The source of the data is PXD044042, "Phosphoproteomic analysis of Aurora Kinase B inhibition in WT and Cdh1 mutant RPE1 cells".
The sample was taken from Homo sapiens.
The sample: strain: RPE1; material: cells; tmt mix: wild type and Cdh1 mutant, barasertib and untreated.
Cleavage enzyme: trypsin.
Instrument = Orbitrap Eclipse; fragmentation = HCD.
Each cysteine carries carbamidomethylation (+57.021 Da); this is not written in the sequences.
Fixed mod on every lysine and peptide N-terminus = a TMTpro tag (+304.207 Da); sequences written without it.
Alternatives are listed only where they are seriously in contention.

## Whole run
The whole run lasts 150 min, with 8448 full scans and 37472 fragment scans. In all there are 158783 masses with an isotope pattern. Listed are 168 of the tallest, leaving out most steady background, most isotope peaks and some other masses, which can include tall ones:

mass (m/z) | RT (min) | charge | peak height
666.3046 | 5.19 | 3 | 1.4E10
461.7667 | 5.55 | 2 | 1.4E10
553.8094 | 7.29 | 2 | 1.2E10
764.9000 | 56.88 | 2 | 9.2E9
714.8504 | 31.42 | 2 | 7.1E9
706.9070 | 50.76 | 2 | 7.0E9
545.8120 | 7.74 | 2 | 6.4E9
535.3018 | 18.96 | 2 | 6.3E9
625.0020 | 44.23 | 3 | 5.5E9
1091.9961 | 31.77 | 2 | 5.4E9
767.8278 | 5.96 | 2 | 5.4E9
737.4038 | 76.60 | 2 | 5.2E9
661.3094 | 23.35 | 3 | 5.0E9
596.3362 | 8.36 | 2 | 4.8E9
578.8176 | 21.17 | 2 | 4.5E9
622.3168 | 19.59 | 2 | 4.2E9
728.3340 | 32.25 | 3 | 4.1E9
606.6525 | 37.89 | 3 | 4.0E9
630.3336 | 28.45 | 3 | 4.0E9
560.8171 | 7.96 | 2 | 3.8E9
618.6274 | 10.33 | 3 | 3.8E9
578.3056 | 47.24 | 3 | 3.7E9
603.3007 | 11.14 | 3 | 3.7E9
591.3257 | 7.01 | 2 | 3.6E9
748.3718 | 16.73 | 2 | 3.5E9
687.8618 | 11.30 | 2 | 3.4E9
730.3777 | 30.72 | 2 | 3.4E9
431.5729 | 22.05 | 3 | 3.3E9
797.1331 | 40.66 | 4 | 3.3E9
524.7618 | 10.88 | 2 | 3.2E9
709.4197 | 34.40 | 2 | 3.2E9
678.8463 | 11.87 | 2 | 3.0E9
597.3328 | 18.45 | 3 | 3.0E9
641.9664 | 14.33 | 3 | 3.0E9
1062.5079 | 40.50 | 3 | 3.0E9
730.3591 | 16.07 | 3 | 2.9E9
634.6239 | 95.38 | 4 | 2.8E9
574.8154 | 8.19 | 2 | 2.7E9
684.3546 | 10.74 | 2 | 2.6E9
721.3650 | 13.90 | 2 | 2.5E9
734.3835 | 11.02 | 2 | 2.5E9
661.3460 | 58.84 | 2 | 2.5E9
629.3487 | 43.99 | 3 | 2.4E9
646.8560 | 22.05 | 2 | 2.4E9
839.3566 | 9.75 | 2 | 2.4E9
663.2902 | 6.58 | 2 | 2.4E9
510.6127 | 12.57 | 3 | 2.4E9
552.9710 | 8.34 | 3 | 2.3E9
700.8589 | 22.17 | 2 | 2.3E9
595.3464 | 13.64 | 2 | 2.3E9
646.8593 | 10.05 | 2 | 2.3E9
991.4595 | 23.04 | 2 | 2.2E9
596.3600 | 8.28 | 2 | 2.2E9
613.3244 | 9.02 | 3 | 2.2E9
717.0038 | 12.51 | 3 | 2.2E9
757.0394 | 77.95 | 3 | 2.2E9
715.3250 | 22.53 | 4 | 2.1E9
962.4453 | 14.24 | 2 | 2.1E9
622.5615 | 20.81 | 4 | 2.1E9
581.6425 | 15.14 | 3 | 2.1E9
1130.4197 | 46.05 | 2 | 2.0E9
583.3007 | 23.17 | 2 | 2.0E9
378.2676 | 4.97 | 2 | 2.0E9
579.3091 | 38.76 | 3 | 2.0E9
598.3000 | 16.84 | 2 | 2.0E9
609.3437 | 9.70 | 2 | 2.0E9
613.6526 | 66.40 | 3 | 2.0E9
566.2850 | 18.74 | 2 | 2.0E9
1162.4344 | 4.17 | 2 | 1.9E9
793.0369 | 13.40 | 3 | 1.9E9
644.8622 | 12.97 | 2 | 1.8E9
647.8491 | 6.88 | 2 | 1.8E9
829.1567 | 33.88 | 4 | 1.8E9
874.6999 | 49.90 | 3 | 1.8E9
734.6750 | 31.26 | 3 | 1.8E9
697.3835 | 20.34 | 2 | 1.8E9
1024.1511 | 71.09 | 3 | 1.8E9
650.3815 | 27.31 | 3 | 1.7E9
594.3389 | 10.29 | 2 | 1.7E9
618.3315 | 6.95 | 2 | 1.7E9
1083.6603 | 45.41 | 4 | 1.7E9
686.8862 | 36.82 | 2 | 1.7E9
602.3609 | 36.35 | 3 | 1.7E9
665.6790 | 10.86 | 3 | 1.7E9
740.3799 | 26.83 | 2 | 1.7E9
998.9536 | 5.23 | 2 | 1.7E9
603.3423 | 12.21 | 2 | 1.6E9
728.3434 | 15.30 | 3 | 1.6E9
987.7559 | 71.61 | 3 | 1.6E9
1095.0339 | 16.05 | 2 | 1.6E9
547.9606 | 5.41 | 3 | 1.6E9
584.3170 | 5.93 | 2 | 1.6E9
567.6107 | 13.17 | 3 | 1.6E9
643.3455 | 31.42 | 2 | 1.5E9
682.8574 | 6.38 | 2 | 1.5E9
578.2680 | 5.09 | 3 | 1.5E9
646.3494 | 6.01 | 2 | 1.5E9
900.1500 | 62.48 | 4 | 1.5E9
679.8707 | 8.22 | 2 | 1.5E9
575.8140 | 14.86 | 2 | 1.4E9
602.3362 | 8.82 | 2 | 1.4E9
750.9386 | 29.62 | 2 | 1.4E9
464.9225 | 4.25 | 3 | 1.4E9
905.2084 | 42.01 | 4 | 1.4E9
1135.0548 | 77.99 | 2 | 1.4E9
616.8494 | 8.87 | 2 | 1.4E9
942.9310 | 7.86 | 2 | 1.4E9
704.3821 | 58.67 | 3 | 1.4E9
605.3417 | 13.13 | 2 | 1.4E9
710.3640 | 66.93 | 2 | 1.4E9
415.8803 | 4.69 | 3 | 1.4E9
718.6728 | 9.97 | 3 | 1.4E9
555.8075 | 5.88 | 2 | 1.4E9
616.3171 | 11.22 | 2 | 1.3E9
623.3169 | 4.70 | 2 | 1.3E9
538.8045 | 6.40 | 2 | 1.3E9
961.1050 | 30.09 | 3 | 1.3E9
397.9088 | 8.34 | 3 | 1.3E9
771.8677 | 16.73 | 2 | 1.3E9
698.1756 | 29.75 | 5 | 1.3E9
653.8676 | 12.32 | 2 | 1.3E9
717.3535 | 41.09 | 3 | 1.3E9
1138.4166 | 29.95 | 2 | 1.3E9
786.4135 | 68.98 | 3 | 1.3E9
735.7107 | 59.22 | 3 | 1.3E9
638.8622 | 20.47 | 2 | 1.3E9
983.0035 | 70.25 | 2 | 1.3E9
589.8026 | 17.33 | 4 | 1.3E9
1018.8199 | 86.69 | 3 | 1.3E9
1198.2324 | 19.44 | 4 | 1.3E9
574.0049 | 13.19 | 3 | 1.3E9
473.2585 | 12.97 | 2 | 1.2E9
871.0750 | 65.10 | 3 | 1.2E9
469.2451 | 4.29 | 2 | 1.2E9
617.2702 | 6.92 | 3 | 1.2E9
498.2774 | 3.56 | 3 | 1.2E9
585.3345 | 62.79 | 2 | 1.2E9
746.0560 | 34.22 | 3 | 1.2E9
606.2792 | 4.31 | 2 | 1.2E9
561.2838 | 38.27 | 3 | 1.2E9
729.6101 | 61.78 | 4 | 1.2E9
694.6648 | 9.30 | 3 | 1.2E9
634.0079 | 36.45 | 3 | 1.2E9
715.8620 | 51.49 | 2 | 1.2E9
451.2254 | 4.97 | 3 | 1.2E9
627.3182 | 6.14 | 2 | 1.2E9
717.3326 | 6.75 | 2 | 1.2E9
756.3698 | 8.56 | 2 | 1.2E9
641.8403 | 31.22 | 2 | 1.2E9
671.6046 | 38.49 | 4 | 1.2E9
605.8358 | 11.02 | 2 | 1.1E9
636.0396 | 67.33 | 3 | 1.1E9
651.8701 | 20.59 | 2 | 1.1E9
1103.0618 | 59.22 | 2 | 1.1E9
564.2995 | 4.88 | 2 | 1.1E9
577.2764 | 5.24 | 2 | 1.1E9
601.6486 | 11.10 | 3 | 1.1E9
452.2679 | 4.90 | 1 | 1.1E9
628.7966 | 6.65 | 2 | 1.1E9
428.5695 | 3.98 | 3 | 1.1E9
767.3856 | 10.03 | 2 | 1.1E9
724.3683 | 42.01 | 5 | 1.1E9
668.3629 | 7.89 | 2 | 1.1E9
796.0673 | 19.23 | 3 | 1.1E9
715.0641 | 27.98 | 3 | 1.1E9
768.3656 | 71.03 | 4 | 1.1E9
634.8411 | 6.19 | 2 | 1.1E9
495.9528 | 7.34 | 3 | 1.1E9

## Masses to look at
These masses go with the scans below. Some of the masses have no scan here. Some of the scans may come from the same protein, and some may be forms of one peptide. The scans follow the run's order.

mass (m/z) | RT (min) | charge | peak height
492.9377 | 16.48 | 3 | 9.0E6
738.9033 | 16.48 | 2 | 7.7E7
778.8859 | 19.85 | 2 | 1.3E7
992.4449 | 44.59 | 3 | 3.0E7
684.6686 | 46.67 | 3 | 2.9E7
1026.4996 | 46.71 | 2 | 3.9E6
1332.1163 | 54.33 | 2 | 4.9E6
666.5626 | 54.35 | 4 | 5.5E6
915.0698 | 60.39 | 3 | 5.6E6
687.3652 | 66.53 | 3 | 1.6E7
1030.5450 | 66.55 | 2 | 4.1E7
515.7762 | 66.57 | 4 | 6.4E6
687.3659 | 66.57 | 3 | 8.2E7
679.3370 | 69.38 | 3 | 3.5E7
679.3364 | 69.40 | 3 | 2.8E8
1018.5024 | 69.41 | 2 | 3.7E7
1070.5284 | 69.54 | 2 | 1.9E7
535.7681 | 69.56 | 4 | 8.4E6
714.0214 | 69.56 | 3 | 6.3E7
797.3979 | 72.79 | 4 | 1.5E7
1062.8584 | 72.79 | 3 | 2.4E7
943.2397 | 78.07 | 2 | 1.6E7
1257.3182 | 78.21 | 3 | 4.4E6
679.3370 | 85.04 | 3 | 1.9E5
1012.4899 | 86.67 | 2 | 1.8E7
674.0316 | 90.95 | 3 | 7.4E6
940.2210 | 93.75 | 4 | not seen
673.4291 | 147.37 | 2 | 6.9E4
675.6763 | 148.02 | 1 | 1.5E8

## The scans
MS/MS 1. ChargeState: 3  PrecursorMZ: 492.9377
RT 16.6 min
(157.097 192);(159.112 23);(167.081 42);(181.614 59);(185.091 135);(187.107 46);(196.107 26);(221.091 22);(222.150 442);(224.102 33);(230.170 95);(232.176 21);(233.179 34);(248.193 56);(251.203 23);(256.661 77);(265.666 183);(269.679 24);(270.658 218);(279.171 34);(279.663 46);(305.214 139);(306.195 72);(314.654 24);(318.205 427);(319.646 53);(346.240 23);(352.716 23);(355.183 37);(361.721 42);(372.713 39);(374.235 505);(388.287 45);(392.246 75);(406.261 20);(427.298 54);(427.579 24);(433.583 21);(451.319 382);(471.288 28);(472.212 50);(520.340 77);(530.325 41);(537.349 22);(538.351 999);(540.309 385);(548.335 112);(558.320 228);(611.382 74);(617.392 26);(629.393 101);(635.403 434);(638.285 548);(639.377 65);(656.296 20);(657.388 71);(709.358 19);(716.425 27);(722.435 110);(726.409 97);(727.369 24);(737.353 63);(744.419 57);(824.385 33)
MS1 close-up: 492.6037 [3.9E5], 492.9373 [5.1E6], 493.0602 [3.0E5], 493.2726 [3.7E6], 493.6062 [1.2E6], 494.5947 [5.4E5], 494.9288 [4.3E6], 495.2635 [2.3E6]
Candidate peptides: {"S(+79.97)PSVSPSK": 0.99}
What each peak is: y1 +K = 451.319, y2 +S = 538.351, y2(2+) = 269.679, y3 +P = 635.403, y3(2+) = 318.205, y4 +S = 722.435, y4(2+) = 361.721, b1 +S(+79.97) = 472.212, b3 +PS = 656.296, y2-H2O = 520.340, y3-H2O = 617.392, y4-H2O(2+) = 352.716, b2-H3PO4 = 471.288, b3-H3PO4 = 558.320, b3-H2O = 638.285, b4-H3PO4 = 657.388, b4-H2O = 737.353, b5-H3PO4 = 744.419, b5-H2O = 824.385, int. PS-CO = 157.097, int. SV-CO = 159.112, int. PS-H2O = 167.081, int. PS = 185.091, int. SV = 187.107, intact tag = 305.214

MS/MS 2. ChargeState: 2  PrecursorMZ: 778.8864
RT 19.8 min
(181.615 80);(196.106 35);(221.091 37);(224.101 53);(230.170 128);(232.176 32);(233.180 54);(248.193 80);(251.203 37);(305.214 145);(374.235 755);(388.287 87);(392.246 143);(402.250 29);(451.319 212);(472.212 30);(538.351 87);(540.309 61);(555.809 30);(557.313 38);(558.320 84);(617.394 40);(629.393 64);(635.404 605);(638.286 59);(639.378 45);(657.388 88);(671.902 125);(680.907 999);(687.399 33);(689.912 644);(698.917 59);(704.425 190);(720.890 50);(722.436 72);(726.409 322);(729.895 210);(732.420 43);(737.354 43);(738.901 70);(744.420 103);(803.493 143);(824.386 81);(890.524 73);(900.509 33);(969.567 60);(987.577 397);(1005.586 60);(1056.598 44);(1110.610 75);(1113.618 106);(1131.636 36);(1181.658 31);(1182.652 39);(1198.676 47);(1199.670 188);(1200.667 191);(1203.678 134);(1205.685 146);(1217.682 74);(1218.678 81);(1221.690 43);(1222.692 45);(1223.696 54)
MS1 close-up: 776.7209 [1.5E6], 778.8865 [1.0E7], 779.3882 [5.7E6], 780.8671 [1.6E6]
Against scan 1, the neutral mass is about 79.97 Da heavier. Recurring here: scan 1's b1, y1, y2 and y3.
Candidate peptides: {"S(+79.97)PSVS(+79.97)PSK": 0.99}
What each peak is: y1 +K = 451.319, y2 +S = 538.351, y3 +P = 635.404, b1 +S(+79.97) = 472.212, y3-H2O = 617.394, y4-H3PO4 = 704.425, y5-H3PO4 = 803.493, y5-H3PO4(2+) = 402.250, y6-H3PO4 = 890.524, y7-H3PO4 = 987.577, b3-H3PO4 = 558.320, b3-H2O = 638.286, b4-H3PO4 = 657.388, b4-H2O = 737.354, b5-H3PO4 = 824.386, prec-H3PO4(2+) = 729.895, intact tag = 305.214

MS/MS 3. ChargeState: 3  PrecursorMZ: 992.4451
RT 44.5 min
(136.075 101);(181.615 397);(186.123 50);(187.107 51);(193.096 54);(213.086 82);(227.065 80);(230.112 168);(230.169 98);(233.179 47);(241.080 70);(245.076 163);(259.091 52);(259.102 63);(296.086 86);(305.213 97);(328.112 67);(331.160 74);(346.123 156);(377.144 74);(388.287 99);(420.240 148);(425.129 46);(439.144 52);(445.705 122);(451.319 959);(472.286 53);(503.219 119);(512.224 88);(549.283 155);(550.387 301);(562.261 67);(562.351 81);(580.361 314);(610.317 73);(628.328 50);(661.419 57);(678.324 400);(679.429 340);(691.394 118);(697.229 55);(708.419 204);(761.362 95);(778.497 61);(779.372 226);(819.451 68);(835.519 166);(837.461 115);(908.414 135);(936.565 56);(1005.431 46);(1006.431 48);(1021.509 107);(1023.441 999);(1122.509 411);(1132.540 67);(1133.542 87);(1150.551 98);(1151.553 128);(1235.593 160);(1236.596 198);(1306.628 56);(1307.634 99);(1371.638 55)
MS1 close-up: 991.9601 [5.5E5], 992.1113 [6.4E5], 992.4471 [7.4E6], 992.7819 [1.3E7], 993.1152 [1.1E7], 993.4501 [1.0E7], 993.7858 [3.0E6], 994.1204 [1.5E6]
Candidate peptides: {"DEETEDVLASNGYES(+79.97)DEQEK": 0.90, "DEETEDVLAS(+79.97)NGYESDEQEK": 0.10}
Same sequence; the site is what is uncertain.
What each peak is for the first candidate: y1 +K = 451.319, y2 +E = 580.361, y3 +Q = 708.419, y4 +E = 837.461, b1 +D = 420.240, b2 +E = 549.283, b3 +E = 678.324, b4 +T = 779.372, b5 +E = 908.414, b6 +D = 1023.441, b7 +V = 1122.509, b8 +L = 1235.593, b9 +A = 1306.628, y2-H2O = 562.351, y3-NH3 = 691.394, y4-H2O = 819.451, y6-H3PO4 = 1021.509, y7-H3PO4 = 1150.551, b4-H2O = 761.362, b6-H2O = 1005.431, int. ED-H2O = 227.065, int. EE-H2O = 241.080, int. ED = 245.076, int. EE = 259.091, int. SNG = 259.102, int. TED-H2O = 328.112, int. TED = 346.123, Imm-Y = 136.075, intact tag = 305.213, b6-H2O M+1 = 1006.431, y7-H3PO4 M+1 = 1151.553, b8 M+1 = 1236.596

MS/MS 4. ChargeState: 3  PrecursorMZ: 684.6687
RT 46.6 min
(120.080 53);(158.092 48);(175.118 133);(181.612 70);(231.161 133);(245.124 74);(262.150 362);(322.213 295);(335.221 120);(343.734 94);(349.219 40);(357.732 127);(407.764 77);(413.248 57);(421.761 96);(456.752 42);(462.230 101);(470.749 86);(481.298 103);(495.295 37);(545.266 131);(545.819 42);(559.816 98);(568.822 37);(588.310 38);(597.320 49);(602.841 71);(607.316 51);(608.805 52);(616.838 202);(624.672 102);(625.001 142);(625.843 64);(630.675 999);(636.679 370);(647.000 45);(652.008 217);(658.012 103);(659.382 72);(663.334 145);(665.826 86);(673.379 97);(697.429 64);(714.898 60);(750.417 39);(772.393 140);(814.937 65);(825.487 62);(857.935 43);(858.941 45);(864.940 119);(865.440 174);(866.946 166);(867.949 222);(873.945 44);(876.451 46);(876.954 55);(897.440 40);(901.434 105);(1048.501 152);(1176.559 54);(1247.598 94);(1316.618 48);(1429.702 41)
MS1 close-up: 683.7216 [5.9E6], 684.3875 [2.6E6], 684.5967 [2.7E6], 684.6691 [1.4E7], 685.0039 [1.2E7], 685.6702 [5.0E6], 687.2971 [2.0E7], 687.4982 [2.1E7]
Candidate peptides: {"RLS(+79.97)AQFENLM(+15.99)AESR": 0.99}
What each peak is: y1 +R = 175.118, y2 +S = 262.150, y4 +AE = 462.230, b1(2+) +R = 231.161, b5(2+) = 470.749, b7(2+) +FE = 608.805, b8(2+) +N = 665.826, y1-NH3 = 158.092, y2-NH3 = 245.124, y5-CH4SO = 545.266, y7-CH4SO = 772.393, y8-CH4SO = 901.434, y9-CH4SO = 1048.501, y10-CH4SO = 1176.559, y11-CH4SO = 1247.598, b3-H3PO4(2+) = 322.213, b4-H3PO4(2+) = 357.732, b5-H3PO4(2+) = 421.761, b6-H3PO4(2+) = 495.295, b7-H3PO4(2+) = 559.816, b8-H3PO4(2+) = 616.838, b9-H3PO4(2+) = 673.379, prec-H3PO4(3+) = 652.008, prec-CH4SO(3+) = 663.334, Imm-F = 120.080

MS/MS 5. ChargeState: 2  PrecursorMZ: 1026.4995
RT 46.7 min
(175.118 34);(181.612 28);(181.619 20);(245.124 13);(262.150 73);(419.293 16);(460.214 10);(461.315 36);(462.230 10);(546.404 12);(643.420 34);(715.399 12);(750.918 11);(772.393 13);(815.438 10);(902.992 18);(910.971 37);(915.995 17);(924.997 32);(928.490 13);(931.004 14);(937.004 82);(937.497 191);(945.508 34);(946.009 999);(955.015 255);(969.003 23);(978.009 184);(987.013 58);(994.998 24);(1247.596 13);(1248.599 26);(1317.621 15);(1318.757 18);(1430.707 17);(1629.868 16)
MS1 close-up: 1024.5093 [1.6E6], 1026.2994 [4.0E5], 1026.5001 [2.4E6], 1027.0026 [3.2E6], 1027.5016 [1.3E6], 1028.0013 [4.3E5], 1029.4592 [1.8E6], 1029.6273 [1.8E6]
Same neutral mass as scan 4, at another charge and at about the same time. The peaks in common include scan 4's y1, y2 and y4.
Candidate peptides: {"RLS(+79.97)AQFENLM(+15.99)AESR": 0.90}
What each peak is: y1 +R = 175.118, y2 +S = 262.150, y4 +AE = 462.230, b1 +R = 461.315, y2-NH3 = 245.124, y7-CH4SO = 772.393, y11-CH4SO = 1247.596, b3-H3PO4 = 643.420, a2 = 546.404

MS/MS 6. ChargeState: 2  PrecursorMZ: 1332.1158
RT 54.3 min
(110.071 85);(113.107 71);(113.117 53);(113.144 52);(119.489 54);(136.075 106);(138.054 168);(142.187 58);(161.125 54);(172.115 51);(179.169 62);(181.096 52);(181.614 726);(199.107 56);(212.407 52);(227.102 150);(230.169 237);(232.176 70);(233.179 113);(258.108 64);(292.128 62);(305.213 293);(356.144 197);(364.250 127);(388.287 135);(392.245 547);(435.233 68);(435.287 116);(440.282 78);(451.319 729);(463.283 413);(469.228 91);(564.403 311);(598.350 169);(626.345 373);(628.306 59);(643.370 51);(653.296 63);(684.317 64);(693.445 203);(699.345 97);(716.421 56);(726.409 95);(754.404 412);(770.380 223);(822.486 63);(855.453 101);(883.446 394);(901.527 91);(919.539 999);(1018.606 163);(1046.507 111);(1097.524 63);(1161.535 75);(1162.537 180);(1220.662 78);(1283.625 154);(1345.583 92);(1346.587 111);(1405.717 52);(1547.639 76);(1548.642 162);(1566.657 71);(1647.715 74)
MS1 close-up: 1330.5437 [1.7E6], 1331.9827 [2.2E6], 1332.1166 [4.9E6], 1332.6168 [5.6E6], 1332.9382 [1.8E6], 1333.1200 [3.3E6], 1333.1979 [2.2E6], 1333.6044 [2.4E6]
Candidate peptides: {"SAYQEYDS(+79.97)DSDVPEELK": 0.98}
What each peak is: y1 +K = 451.319, y2 +L = 564.403, y3 +E = 693.445, y4 +E = 822.486, y5 +P = 919.539, y6 +V = 1018.606, y8 +SD = 1220.662, b1 +S = 392.245, b2 +A = 463.283, b3 +Y = 626.345, b4 +Q = 754.404, b5 +E = 883.446, b6 +Y = 1046.507, b7 +D = 1161.535, y5-H2O = 901.527, b9-H3PO4 = 1345.583, b11-H3PO4 = 1547.639, a1 = 364.250, a2 = 435.287, a3 = 598.350, a4 = 726.409, a5 = 855.453, int. PE-CO = 199.107, int. PE = 227.102, int. QE = 258.108, int. YQ = 292.128, int. PEE = 356.144, int. PEEL = 469.228, Imm-Y = 136.075, intact tag = 305.213, b9-H3PO4 M+1 = 1346.587

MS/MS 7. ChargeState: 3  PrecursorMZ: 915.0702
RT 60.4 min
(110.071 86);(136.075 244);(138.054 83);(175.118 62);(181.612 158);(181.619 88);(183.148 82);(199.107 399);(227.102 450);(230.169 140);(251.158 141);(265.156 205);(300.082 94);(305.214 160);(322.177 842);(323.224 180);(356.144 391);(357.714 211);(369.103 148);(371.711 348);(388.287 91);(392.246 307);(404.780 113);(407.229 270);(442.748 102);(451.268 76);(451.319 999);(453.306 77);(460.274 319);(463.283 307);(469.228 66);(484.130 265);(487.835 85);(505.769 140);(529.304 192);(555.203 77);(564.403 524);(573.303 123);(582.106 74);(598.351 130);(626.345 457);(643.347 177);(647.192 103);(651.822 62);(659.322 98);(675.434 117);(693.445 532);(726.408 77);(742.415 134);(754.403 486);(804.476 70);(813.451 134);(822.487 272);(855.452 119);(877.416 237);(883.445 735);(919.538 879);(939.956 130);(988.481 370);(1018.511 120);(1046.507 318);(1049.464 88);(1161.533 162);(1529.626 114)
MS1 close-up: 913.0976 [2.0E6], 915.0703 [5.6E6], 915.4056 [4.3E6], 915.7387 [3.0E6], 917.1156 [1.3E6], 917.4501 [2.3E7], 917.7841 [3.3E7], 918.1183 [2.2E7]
Against scan 6, the neutral mass is about 79.97 Da heavier. Recurring here: scan 6's b5, b6, b7, y1, y2, y3, y4 and y5.
Candidate peptides: {"SAYQEYDS(+79.97)DS(+79.97)DVPEELK": 0.99}
What each peak is: y1 +K = 451.319, y2 +L = 564.403, y3 +E = 693.445, y4 +E = 822.487, y5 +P = 919.538, y5(2+) = 460.274, b1 +S = 392.246, b2 +A = 463.283, b3 +Y = 626.345, b4 +Q = 754.403, b5 +E = 883.445, b6 +Y = 1046.507, b7 +D = 1161.533, y3-H2O = 675.434, y4-H2O = 804.476, y5-H2O(2+) = 451.268, a3 = 598.351, a4 = 726.408, a5 = 855.452, a6 = 1018.511, int. PE-CO = 199.107, int. PE = 227.102, int. PEE = 356.144, int. PEEL = 469.228, Imm-Y = 136.075, intact tag = 305.214

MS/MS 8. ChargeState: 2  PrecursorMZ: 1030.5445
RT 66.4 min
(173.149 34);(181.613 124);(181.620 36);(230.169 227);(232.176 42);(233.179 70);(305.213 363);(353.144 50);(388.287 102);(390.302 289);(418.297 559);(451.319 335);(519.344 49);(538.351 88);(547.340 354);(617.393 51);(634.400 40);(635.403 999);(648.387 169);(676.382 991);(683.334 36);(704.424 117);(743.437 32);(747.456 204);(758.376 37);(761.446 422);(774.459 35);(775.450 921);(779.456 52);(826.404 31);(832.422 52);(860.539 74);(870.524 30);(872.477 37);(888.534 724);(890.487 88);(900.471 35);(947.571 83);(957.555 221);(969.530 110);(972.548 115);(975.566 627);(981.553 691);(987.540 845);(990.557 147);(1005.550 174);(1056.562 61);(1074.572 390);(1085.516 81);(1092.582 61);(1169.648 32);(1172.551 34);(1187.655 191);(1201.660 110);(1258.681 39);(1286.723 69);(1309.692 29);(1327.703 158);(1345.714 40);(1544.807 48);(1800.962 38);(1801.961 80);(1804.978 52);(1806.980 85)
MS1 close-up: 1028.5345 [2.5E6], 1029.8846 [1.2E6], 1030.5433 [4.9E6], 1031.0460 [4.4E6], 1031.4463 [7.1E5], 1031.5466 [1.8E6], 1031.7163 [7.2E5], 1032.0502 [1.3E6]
Candidate peptides: {"IEEVLSPEGS(+79.97)PSK": 0.99}
What each peak is: y1 +K = 451.319, y2 +S = 538.351, y3 +P = 635.403, y7 = 1085.516, y8 +S = 1172.551, b1 +I = 418.297, b2 +E = 547.340, b3 +E = 676.382, b4 +V = 775.450, b5 +L = 888.534, b6 +S = 975.566, b8 +PE = 1201.660, b9 +G = 1258.681, y3-H2O = 617.393, y4-H3PO4 = 704.424, y5-H3PO4 = 761.446, y6-H3PO4 = 890.487, y7-H3PO4 = 987.540, y8-H3PO4 = 1074.572, y9-H3PO4 = 1187.655, y10-H3PO4 = 1286.723, y12-H3PO4 = 1544.807, b5-H2O = 870.524, b6-H2O = 957.555, b10-H3PO4 = 1327.703, a1 = 390.302, a2 = 519.344, a3 = 648.387, a4 = 747.456, a5 = 860.539, a6 = 947.571, prec-H3PO4(2+) = 981.553, intact tag = 305.213

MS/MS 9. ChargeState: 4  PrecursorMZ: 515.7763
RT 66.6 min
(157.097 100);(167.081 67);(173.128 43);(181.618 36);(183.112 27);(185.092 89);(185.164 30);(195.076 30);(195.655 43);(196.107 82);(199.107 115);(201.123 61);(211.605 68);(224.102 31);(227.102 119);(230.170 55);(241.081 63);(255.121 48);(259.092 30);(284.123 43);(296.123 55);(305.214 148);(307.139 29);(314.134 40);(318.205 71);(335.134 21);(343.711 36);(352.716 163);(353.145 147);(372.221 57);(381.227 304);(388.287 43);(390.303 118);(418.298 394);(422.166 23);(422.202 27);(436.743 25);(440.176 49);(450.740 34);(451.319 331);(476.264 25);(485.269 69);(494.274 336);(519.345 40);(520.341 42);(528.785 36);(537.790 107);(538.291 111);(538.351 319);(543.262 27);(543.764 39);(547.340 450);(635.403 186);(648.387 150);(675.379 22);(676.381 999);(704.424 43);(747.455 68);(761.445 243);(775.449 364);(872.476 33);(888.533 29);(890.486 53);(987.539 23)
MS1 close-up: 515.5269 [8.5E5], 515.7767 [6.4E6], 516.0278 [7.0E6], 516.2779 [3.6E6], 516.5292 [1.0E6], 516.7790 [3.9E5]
Same neutral mass as scan 8, in a different charge state and at about the same time. Shared peaks include scan 8's b1, b2, b3, b4, b5, y1, y2 and y3.
Candidate peptides: {"IEEVLSPEGS(+79.97)PSK": 0.99}
What each peak is: y1 +K = 451.319, y2 +S = 538.351, y3 +P = 635.403, y3(2+) = 318.205, y7(2+) = 543.262, b1 +I = 418.298, b2 +E = 547.340, b3 +E = 676.381, b4 +V = 775.449, b5 +L = 888.533, y2-H2O = 520.341, y4-H3PO4 = 704.424, y4-H3PO4(2+) = 352.716, y5-H3PO4 = 761.445, y5-H3PO4(2+) = 381.227, y6-H3PO4 = 890.486, y7-H3PO4 = 987.539, y7-H3PO4(2+) = 494.274, y8-H3PO4(2+) = 537.790, a1 = 390.303, a2 = 519.345, a3 = 648.387, a4 = 747.455, int. SP-CO = 157.097, int. SP-H2O = 167.081, int. LS-CO = 173.128, int. LS-H2O = 183.112, int. SP = 185.092, int. PE-CO = 199.107, int. LS = 201.123, int. PE = 227.102, int. EE-H2O = 241.081, int. EE = 259.092, int. PEG = 284.123, int. SPE-H2O = 296.123, int. SPE = 314.134, intact tag = 305.214, y8-H3PO4(2+) M+1 = 538.291

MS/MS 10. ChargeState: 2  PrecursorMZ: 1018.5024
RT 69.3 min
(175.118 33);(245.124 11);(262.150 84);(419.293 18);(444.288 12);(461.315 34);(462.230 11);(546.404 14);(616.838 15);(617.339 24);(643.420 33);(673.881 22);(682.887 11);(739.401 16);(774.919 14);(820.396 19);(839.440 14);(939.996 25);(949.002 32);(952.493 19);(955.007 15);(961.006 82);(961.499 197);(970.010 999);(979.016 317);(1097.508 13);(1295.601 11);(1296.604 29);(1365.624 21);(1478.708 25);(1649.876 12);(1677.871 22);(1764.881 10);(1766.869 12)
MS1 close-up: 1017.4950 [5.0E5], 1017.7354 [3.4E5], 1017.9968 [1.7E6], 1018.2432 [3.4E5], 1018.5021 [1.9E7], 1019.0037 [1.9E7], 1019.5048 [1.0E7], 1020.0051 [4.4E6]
Against scan 4, the neutral mass is about 15.99 Da lighter. Shared peaks include scan 4's y1, y2 and y4.
Candidate peptides: {"RLS(+79.97)AQFENLMAESR": 0.90}
What each peak is: y1 +R = 175.118, y2 +S = 262.150, y4 +AE = 462.230, y7 +NLM = 820.396, y11 = 1295.601, b1 +R = 461.315, y2-NH3 = 245.124, b3-H3PO4 = 643.420, b8-H3PO4(2+) = 616.838, a2 = 546.404

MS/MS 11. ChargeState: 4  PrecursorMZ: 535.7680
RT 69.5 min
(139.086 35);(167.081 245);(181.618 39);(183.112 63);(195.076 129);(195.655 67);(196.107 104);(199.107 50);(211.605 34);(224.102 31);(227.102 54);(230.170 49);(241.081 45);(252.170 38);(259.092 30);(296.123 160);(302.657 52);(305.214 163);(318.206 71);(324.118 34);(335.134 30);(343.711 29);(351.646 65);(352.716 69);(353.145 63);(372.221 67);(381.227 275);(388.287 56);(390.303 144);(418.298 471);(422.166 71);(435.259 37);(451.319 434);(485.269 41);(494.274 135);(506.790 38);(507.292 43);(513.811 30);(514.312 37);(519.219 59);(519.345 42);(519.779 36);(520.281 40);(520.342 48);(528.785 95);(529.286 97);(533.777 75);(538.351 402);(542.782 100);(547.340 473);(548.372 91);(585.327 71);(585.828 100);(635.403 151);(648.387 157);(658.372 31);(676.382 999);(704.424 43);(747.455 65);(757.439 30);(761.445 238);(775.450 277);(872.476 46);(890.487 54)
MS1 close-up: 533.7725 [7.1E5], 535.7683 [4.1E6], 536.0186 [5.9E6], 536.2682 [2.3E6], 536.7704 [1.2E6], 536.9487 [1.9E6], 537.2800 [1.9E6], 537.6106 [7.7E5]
Against scan 9, this peptide measures about 79.97 Da heavier. The peaks in common include scan 9's b1, b2, b3, b4, y1, y2, y3 and y3(2+).
Candidate peptides: {"IEEVLS(+79.97)PEGS(+79.97)PSK": 0.99}
What each peak is: y1 +K = 451.319, y2 +S = 538.351, y3 +P = 635.403, y3(2+) = 318.206, b1 +I = 418.298, b2 +E = 547.340, b3 +E = 676.382, b4 +V = 775.450, y2-H2O = 520.342, y4-H3PO4 = 704.424, y4-H3PO4(2+) = 352.716, y5-H3PO4 = 761.445, y5-H3PO4(2+) = 381.227, y6-H3PO4 = 890.487, y7-H3PO4(2+) = 494.274, b3-H2O = 658.372, b4-H2O = 757.439, a1 = 390.303, a2 = 519.345, a3 = 648.387, a4 = 747.455, int. PE-CO = 199.107, int. PE = 227.102, int. EE-H2O = 241.081, int. EE = 259.092, intact tag = 305.214

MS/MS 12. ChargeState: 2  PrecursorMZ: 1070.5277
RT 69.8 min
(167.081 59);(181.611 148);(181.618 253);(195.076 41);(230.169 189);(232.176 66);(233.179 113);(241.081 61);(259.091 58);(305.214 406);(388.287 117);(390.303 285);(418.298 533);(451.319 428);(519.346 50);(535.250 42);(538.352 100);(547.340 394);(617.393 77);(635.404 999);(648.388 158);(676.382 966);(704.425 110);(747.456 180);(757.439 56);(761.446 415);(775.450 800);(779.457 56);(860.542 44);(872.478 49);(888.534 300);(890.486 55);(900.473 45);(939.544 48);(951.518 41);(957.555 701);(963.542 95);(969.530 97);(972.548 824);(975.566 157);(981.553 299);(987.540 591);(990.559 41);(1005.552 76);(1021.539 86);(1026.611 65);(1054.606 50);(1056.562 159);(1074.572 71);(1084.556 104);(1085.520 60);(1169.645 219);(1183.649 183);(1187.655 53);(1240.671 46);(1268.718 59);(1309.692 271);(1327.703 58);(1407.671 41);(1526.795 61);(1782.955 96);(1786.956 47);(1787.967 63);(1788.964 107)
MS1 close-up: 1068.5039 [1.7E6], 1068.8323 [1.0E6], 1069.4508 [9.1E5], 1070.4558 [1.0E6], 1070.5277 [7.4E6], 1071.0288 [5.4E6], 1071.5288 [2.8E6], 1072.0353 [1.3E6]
The same neutral mass as scan 11, in a different charge state and at about the same time. Shared peaks include that scan's b1, b2, b3, b4, y1, y2 and y3.
Candidate peptides: {"IEEVLS(+79.97)PEGS(+79.97)PSK": 0.99}
What each peak is: y1 +K = 451.319, y2 +S = 538.352, y3 +P = 635.404, y7 = 1085.520, b1 +I = 418.298, b2 +E = 547.340, b3 +E = 676.382, b4 +V = 775.450, b5 +L = 888.534, y3-H2O = 617.393, y4-H3PO4 = 704.425, y5-H3PO4 = 761.446, y6-H3PO4 = 890.486, y7-H3PO4 = 987.540, b4-H2O = 757.439, b6-H3PO4 = 957.555, b7-H3PO4 = 1054.606, b8-H3PO4 = 1183.649, b9-H3PO4 = 1240.671, b10-H3PO4 = 1407.671, a1 = 390.303, a2 = 519.346, a3 = 648.388, a4 = 747.456, a5 = 860.542, prec-H3PO4(2+) = 1021.539, int. EE-H2O = 241.081, int. EE = 259.091, intact tag = 305.214

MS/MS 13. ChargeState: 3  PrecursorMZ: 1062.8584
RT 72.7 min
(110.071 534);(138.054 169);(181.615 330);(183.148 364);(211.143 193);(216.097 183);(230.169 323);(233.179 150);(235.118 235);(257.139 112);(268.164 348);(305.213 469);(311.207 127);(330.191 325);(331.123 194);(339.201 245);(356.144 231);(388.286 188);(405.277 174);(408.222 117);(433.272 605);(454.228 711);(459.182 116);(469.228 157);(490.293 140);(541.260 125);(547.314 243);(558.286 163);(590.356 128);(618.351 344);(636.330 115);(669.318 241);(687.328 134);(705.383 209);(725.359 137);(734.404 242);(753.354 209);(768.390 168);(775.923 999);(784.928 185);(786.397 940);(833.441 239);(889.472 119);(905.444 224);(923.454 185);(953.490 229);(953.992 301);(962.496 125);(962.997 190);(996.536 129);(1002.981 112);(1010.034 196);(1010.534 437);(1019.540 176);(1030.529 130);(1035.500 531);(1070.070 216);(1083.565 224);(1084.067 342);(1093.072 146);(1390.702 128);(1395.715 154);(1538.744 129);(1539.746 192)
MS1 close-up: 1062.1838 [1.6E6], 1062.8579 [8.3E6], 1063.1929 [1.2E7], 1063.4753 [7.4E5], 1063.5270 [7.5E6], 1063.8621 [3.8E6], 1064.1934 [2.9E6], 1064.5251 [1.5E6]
Candidate peptides: {"QGGASQSDKT(+79.97)PEELFHPLGADSQV": 0.99}
What each peak is: y8 = 786.397, y9 +H = 923.454, y14 = 1538.744, b1 +Q = 433.272, b2 +G = 490.293, b3 +G = 547.314, b4 +A = 618.351, b5 +S = 705.383, b6 +Q = 833.441, b8 +SD = 1035.500, b9(2+) +K = 734.404, y8-H2O = 768.390, y9-H2O = 905.444, b10-H3PO4(2+) = 775.923, b13-H3PO4(2+) = 953.490, b14-H3PO4(2+) = 1010.034, b15-H3PO4(2+) = 1083.565, a1 = 405.277, a4 = 590.356, int. PL-CO = 183.148, int. PL = 211.143, int. SQ = 216.097, int. HP = 235.118, int. PLG = 268.164, int. QSD = 331.123, int. PLGA = 339.201, int. PEE = 356.144, int. PLGAD = 454.228, int. PEEL = 469.228, int. PLGADS = 541.260, int. PEELFH = 753.354, Imm-H = 110.071, intact tag = 305.213, b13-H3PO4(2+) M+1 = 953.992, b14-H3PO4(2+) M+1 = 1010.534, b15-H3PO4(2+) M+1 = 1084.067, y14 M+1 = 1539.746

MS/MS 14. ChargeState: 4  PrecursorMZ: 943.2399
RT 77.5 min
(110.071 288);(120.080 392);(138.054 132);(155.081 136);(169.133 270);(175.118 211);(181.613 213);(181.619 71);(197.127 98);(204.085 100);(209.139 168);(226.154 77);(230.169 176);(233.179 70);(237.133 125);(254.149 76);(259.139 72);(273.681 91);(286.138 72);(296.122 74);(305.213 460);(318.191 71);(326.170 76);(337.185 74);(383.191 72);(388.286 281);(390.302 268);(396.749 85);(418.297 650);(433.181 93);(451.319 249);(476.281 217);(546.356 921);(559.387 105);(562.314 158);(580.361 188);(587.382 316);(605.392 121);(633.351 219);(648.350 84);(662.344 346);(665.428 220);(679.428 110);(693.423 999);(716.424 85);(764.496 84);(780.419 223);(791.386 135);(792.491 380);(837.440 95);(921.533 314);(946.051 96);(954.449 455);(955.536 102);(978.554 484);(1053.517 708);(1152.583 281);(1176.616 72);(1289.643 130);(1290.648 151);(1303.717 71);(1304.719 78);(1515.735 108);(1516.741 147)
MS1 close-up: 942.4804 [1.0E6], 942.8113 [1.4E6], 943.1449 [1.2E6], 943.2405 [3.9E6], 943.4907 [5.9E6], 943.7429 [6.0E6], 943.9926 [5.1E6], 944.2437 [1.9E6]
Candidate peptides: {"IQFVEGPVEPGKPTS(+79.97)PEHVVYEGETVTR": 0.75, "IQFVEGPVEPGKPT(+79.97)SPEHVVYEGETVTR": 0.20}
Same sequence; the site is what is uncertain.
What each peak is for the first candidate: y1 +R = 175.118, y4 +TVT = 476.281, y6 +GE = 662.344, y7 +E = 791.386, y8 +Y = 954.449, y9 +V = 1053.517, y10 +V = 1152.583, y11 +H = 1289.643, y13 +PE = 1515.735, b1 +I = 418.297, b2 +Q = 546.356, b3 +F = 693.423, b4 +V = 792.491, b5 +E = 921.533, b6 +G = 978.554, b9 +PVE = 1303.717, b16(2+) = 1176.616, y2-NH3 = 259.139, a1 = 390.302, a3 = 665.428, a4 = 764.496, int. GP = 155.081, int. PV-CO = 169.133, int. PV = 197.127, int. HV-CO = 209.139, int. HV = 237.133, int. GPV = 254.149, int. VEG = 286.138, int. PVE = 326.170, int. VEGP = 383.191, int. PGK = 587.382, int. EPGK = 716.424, Imm-H = 110.071, Imm-F = 120.080, intact tag = 305.213, y11 M+1 = 1290.648, b9 M+1 = 1304.719, y13 M+1 = 1516.741

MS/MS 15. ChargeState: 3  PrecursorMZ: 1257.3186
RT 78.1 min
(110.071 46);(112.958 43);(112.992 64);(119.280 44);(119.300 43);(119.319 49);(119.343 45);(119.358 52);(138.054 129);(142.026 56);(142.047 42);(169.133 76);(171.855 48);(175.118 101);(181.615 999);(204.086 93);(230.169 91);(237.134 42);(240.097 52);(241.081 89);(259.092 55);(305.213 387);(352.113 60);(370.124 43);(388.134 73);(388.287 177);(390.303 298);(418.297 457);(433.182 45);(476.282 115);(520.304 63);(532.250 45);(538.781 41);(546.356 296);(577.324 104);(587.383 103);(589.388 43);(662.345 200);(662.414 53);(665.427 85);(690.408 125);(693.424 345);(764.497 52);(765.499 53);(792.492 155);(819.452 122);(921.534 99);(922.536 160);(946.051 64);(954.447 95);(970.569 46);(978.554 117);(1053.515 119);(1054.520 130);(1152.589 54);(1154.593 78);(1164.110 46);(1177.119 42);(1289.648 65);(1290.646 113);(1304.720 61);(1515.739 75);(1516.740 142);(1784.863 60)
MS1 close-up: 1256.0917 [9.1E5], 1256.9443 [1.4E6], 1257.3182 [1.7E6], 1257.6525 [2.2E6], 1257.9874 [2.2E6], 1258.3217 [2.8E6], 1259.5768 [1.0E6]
Candidate peptides: {"IQFVEGPVEPGKPTS(+79.97)PEHVVYEGETVTR": 0.80, "IQFVEGPVEPGKPT(+79.97)SPEHVVYEGETVTR": 0.15}
Same sequence; the site is what is uncertain.
What each peak is for the first candidate: y1 +R = 175.118, y4 +TVT = 476.282, y6 +GE = 662.345, y8 +YE = 954.447, y9 +V = 1053.515, y10 +V = 1152.589, y11 +H = 1289.648, y13 +PE = 1515.739, b1 +I = 418.297, b2 +Q = 546.356, b3 +F = 693.424, b4 +V = 792.492, b5 +E = 921.534, b6 +G = 978.554, a1 = 390.303, a3 = 665.427, a4 = 764.497, int. PGK = 587.383, Imm-H = 110.071, intact tag = 305.213, y9 M+1 = 1054.520

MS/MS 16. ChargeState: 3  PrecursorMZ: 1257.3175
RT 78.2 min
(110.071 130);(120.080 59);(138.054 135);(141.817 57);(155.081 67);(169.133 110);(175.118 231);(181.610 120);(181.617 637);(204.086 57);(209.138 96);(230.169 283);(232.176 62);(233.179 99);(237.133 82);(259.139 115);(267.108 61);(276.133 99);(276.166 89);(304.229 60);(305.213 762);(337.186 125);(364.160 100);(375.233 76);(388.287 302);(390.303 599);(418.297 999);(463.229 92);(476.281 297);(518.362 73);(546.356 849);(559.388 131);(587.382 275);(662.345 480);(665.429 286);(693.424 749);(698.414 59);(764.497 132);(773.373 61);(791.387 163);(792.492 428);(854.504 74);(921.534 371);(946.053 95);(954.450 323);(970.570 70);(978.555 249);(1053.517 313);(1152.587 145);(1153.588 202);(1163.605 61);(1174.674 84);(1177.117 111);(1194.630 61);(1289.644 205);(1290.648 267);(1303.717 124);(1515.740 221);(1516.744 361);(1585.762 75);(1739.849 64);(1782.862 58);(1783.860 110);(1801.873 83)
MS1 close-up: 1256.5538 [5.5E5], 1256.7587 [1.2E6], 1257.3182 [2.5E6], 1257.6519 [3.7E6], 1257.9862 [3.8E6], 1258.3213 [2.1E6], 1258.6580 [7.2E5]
Candidate peptides: {"IQFVEGPVEPGKPTS(+79.97)PEHVVYEGETVTR": 0.85, "IQFVEGPVEPGKPT(+79.97)SPEHVVYEGETVTR": 0.10}
Same sequence; the site is what is uncertain.
What each peak is for the first candidate: y1 +R = 175.118, y2 +T = 276.166, y3 +V = 375.233, y4 +T = 476.281, y6 +GE = 662.345, y7 +E = 791.387, y8 +Y = 954.450, y9 +V = 1053.517, y10 +V = 1152.587, y11 +H = 1289.644, y13 +PE = 1515.740, b1 +I = 418.297, b2 +Q = 546.356, b3 +F = 693.424, b4 +V = 792.492, b5 +E = 921.534, b6 +G = 978.555, b8 +PV = 1174.674, b9 +E = 1303.717, y2-NH3 = 259.139, y7-H2O = 773.373, y16-H3PO4 = 1782.862, a1 = 390.303, a2 = 518.362, a3 = 665.429, a4 = 764.497, int. GP = 155.081, int. HV-CO = 209.138, int. HV = 237.133, int. EH = 267.108, int. QF = 276.133, int. PEH = 364.160, int. PEHV = 463.229, int. PGK = 587.382, Imm-H = 110.071, Imm-F = 120.080, intact tag = 305.213, y10 M+1 = 1153.588, y11 M+1 = 1290.648, y13 M+1 = 1516.744, y16-H3PO4 M+1 = 1783.860

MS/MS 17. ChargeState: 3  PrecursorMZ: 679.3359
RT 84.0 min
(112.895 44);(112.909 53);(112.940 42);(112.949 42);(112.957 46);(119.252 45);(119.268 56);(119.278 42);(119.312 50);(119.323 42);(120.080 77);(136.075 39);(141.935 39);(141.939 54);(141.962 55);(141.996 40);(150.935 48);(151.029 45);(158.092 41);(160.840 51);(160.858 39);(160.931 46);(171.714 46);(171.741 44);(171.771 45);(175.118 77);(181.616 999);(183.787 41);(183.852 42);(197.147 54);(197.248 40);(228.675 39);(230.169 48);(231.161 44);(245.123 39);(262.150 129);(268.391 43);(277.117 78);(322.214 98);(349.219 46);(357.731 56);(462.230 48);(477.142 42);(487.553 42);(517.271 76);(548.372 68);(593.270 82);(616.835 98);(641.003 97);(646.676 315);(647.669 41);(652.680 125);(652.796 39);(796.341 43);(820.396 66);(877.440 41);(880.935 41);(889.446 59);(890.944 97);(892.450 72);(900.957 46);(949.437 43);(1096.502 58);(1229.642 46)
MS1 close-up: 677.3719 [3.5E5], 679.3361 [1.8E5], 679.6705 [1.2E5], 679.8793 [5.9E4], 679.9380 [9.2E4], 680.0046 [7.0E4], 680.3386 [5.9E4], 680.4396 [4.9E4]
Same neutral mass as scan 10, at another charge, but 15 min later. Shared peaks include that scan's y1, y2, y4 and y7.
Candidate peptides: {"RLS(+79.97)AQFENLMAESR": 0.99}
What each peak is: y1 +R = 175.118, y2 +S = 262.150, y4 +AE = 462.230, y5 +M = 593.270, y7 +NL = 820.396, y8 +E = 949.437, y9 +F = 1096.502, b1(2+) +R = 231.161, y1-NH3 = 158.092, y2-NH3 = 245.123, b3-H3PO4(2+) = 322.214, b4-H3PO4(2+) = 357.731, b8-H3PO4(2+) = 616.835, prec-H3PO4(3+) = 646.676, Imm-F = 120.080

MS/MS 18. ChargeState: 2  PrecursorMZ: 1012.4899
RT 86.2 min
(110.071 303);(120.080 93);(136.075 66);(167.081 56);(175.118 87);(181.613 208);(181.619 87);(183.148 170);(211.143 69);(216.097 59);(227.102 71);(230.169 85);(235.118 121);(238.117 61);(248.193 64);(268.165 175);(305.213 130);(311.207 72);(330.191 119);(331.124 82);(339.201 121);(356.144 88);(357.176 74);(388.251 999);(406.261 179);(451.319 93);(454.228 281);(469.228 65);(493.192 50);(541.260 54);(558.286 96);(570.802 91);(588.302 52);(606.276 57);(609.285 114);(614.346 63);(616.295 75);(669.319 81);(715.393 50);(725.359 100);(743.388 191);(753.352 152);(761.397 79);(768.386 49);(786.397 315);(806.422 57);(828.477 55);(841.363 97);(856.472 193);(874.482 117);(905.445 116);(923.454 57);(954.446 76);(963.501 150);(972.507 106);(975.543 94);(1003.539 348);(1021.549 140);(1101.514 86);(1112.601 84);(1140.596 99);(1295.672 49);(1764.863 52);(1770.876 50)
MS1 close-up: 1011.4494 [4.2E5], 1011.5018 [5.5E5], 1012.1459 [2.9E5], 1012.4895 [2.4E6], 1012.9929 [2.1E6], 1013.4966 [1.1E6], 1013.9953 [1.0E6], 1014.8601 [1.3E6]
Candidate peptides: {"T(+79.97)PEELFHPLGADSQV": 0.90}
What each peak is: y8 = 786.397, y9 +H = 923.454, b4 = 841.363, b5 +L = 954.446, b6 +F = 1101.514, y8-H2O = 768.386, y9-H2O = 905.445, b3-H3PO4 = 614.346, b4-H3PO4 = 743.388, b5-H3PO4 = 856.472, b6-H3PO4 = 1003.539, b7-H3PO4 = 1140.596, b7-H3PO4(2+) = 570.802, prec-H3PO4(2+) = 963.501, int. PLG = 268.165, int. DSQ = 331.124, int. PLGA = 339.201, int. PEE = 356.144, int. LGAD = 357.176, int. PLGAD = 454.228, int. PEEL = 469.228, int. PLGADS = 541.260, int. PEELF = 616.295, int. PEELFH = 753.352, Imm-H = 110.071, Imm-F = 120.080, intact tag = 305.213

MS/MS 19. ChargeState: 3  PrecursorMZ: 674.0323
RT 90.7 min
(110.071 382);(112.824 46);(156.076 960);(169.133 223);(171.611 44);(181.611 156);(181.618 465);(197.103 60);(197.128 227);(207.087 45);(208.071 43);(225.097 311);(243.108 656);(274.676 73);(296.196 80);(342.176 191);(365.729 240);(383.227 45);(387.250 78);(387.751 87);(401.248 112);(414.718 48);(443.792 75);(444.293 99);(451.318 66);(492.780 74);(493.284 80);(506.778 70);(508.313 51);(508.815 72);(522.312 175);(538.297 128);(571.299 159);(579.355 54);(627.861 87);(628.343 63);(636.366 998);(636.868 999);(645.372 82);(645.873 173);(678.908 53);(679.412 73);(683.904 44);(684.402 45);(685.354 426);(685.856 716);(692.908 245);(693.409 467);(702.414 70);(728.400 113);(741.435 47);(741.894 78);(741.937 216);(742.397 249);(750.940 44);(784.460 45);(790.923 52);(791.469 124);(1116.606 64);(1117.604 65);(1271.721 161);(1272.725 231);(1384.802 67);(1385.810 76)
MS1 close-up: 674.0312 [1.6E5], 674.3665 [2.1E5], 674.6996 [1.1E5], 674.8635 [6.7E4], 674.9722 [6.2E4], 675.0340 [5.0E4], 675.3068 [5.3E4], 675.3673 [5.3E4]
Candidate peptides: {"SRLS(+79.97)AIEIDIPVVSH": 0.95}
What each peak is: y1 +H = 156.076, y2 +S = 243.108, y3 +V = 342.176, y5 +PV = 538.297, b2(2+) +SR = 274.676, b4(2+) +LS(+79.97) = 414.718, b6(2+) +AI = 506.778, b7(2+) +E = 571.299, b9(2+) +ID = 685.354, b10(2+) +I = 741.894, y2-H2O = 225.097, b4-H3PO4(2+) = 365.729, b5-H3PO4(2+) = 401.248, b7-H3PO4(2+) = 522.312, b9-H3PO4 = 1271.721, b9-H3PO4(2+) = 636.366, b10-H3PO4 = 1384.802, b10-H3PO4(2+) = 692.908, b11-H3PO4(2+) = 741.435, int. PV-CO = 169.133, int. PV = 197.128, int. PVV = 296.196, int. PVVS = 383.227, Imm-H = 110.071, b9-H3PO4(2+) M+1 = 636.868, b9-H3PO4 M+1 = 1272.725, b10-H3PO4 M+1 = 1385.810

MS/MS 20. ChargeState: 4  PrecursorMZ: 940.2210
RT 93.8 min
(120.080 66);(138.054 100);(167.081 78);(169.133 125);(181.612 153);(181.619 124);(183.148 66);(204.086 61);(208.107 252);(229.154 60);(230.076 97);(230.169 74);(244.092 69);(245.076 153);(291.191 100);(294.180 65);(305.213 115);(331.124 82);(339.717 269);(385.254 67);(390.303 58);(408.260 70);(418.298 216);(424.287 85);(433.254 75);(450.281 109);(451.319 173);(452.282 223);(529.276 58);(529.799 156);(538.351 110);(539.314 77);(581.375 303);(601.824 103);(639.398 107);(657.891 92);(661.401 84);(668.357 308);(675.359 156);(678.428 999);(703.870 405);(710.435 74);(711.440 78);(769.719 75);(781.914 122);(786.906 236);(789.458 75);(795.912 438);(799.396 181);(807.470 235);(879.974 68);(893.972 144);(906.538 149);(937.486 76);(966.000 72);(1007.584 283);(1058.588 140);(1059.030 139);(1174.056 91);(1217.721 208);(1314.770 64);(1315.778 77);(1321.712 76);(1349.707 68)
Candidate peptides: no peptide assigned

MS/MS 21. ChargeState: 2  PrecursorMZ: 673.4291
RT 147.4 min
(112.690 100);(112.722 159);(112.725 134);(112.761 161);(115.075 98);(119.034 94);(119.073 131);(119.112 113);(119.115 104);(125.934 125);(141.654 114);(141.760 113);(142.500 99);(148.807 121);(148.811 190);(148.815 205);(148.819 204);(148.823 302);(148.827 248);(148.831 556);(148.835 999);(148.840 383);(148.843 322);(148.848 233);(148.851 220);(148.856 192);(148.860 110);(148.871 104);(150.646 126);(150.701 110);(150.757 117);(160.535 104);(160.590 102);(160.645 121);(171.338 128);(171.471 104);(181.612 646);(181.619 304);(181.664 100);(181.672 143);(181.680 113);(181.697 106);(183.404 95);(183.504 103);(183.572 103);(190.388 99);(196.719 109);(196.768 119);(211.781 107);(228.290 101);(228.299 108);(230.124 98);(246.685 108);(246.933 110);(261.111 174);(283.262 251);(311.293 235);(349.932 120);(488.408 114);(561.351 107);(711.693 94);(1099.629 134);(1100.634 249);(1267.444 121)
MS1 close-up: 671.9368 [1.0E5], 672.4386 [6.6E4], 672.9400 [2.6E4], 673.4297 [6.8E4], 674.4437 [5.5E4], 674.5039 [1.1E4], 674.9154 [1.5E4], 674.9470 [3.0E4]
Candidate peptides: not identified

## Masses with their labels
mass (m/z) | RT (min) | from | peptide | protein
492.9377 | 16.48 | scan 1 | S(+79.97)PSVSPSK | VPS50
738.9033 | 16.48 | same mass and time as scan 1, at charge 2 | S(+79.97)PSVSPSK | VPS50
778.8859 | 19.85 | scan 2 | S(+79.97)PSVS(+79.97)PSK | VPS50
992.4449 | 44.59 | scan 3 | DEETEDVLASNGYES(+79.97)DEQEK (site uncertain) | VPS50
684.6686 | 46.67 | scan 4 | RLS(+79.97)AQFENLM(+15.99)AESR | SYNC
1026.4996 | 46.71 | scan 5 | RLS(+79.97)AQFENLM(+15.99)AESR | SYNC
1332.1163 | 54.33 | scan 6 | SAYQEYDS(+79.97)DSDVPEELK | VPS50
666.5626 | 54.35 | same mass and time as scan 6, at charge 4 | SAYQEYDS(+79.97)DSDVPEELK | VPS50
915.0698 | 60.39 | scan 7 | SAYQEYDS(+79.97)DS(+79.97)DVPEELK | VPS50
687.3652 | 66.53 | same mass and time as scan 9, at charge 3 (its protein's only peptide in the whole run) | IEEVLSPEGS(+79.97)PSK | ADD3 (rests on one peptide)
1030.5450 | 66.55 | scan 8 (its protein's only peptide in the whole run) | IEEVLSPEGS(+79.97)PSK | ADD3 (rests on one peptide)
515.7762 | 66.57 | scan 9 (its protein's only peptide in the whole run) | IEEVLSPEGS(+79.97)PSK | ADD3 (rests on one peptide)
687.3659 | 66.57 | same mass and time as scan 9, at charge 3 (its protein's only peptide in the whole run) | IEEVLSPEGS(+79.97)PSK | ADD3 (rests on one peptide)
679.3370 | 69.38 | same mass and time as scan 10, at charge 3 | RLS(+79.97)AQFENLMAESR | SYNC
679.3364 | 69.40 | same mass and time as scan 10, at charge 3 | RLS(+79.97)AQFENLMAESR | SYNC
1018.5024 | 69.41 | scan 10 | RLS(+79.97)AQFENLMAESR | SYNC
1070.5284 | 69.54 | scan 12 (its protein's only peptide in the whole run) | IEEVLS(+79.97)PEGS(+79.97)PSK | ADD3 (rests on one peptide)
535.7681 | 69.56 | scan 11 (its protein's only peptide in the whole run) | IEEVLS(+79.97)PEGS(+79.97)PSK | ADD3 (rests on one peptide)
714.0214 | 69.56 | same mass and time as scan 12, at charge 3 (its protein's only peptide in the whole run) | IEEVLS(+79.97)PEGS(+79.97)PSK | ADD3 (rests on one peptide)
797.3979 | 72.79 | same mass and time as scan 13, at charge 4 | QGGASQSDKT(+79.97)PEELFHPLGADSQV | SLC2A1
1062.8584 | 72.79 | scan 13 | QGGASQSDKT(+79.97)PEELFHPLGADSQV | SLC2A1
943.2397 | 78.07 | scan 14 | IQFVEGPVEPGKPTS(+79.97)PEHVVYEGETVTR (site uncertain) | SYNC
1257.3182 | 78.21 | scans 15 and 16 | IQFVEGPVEPGKPTS(+79.97)PEHVVYEGETVTR (site uncertain) | SYNC
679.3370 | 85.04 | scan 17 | RLS(+79.97)AQFENLMAESR | SYNC
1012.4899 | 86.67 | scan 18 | T(+79.97)PEELFHPLGADSQV | SLC2A1
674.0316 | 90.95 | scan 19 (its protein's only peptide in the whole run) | SRLS(+79.97)AIEIDIPVVSH | CLDN12 (rests on one peptide)
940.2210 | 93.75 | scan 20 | no label | -
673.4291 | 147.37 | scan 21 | no label | -
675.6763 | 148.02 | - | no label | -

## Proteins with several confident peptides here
- Scans 1, 2, 3, 6 and 7: 3 peptides of Syndetin (VPS50, Q96JG6). These scans cover residues 494-501 and 532-568 of its 964 residues.
- Scans 4, 5, 10, 14, 15, 16 and 17: 2 peptides of Syncoilin (SYNC, Q9H7C4). These scans cover residues 118-145 and 323-336 of its 482 residues.
- Scans 13 and 18: 2 peptides of Solute carrier family 2, facilitated glucose transporter member 1 (SLC2A1, P11166). These scans cover residues 469-492 of its 492 residues.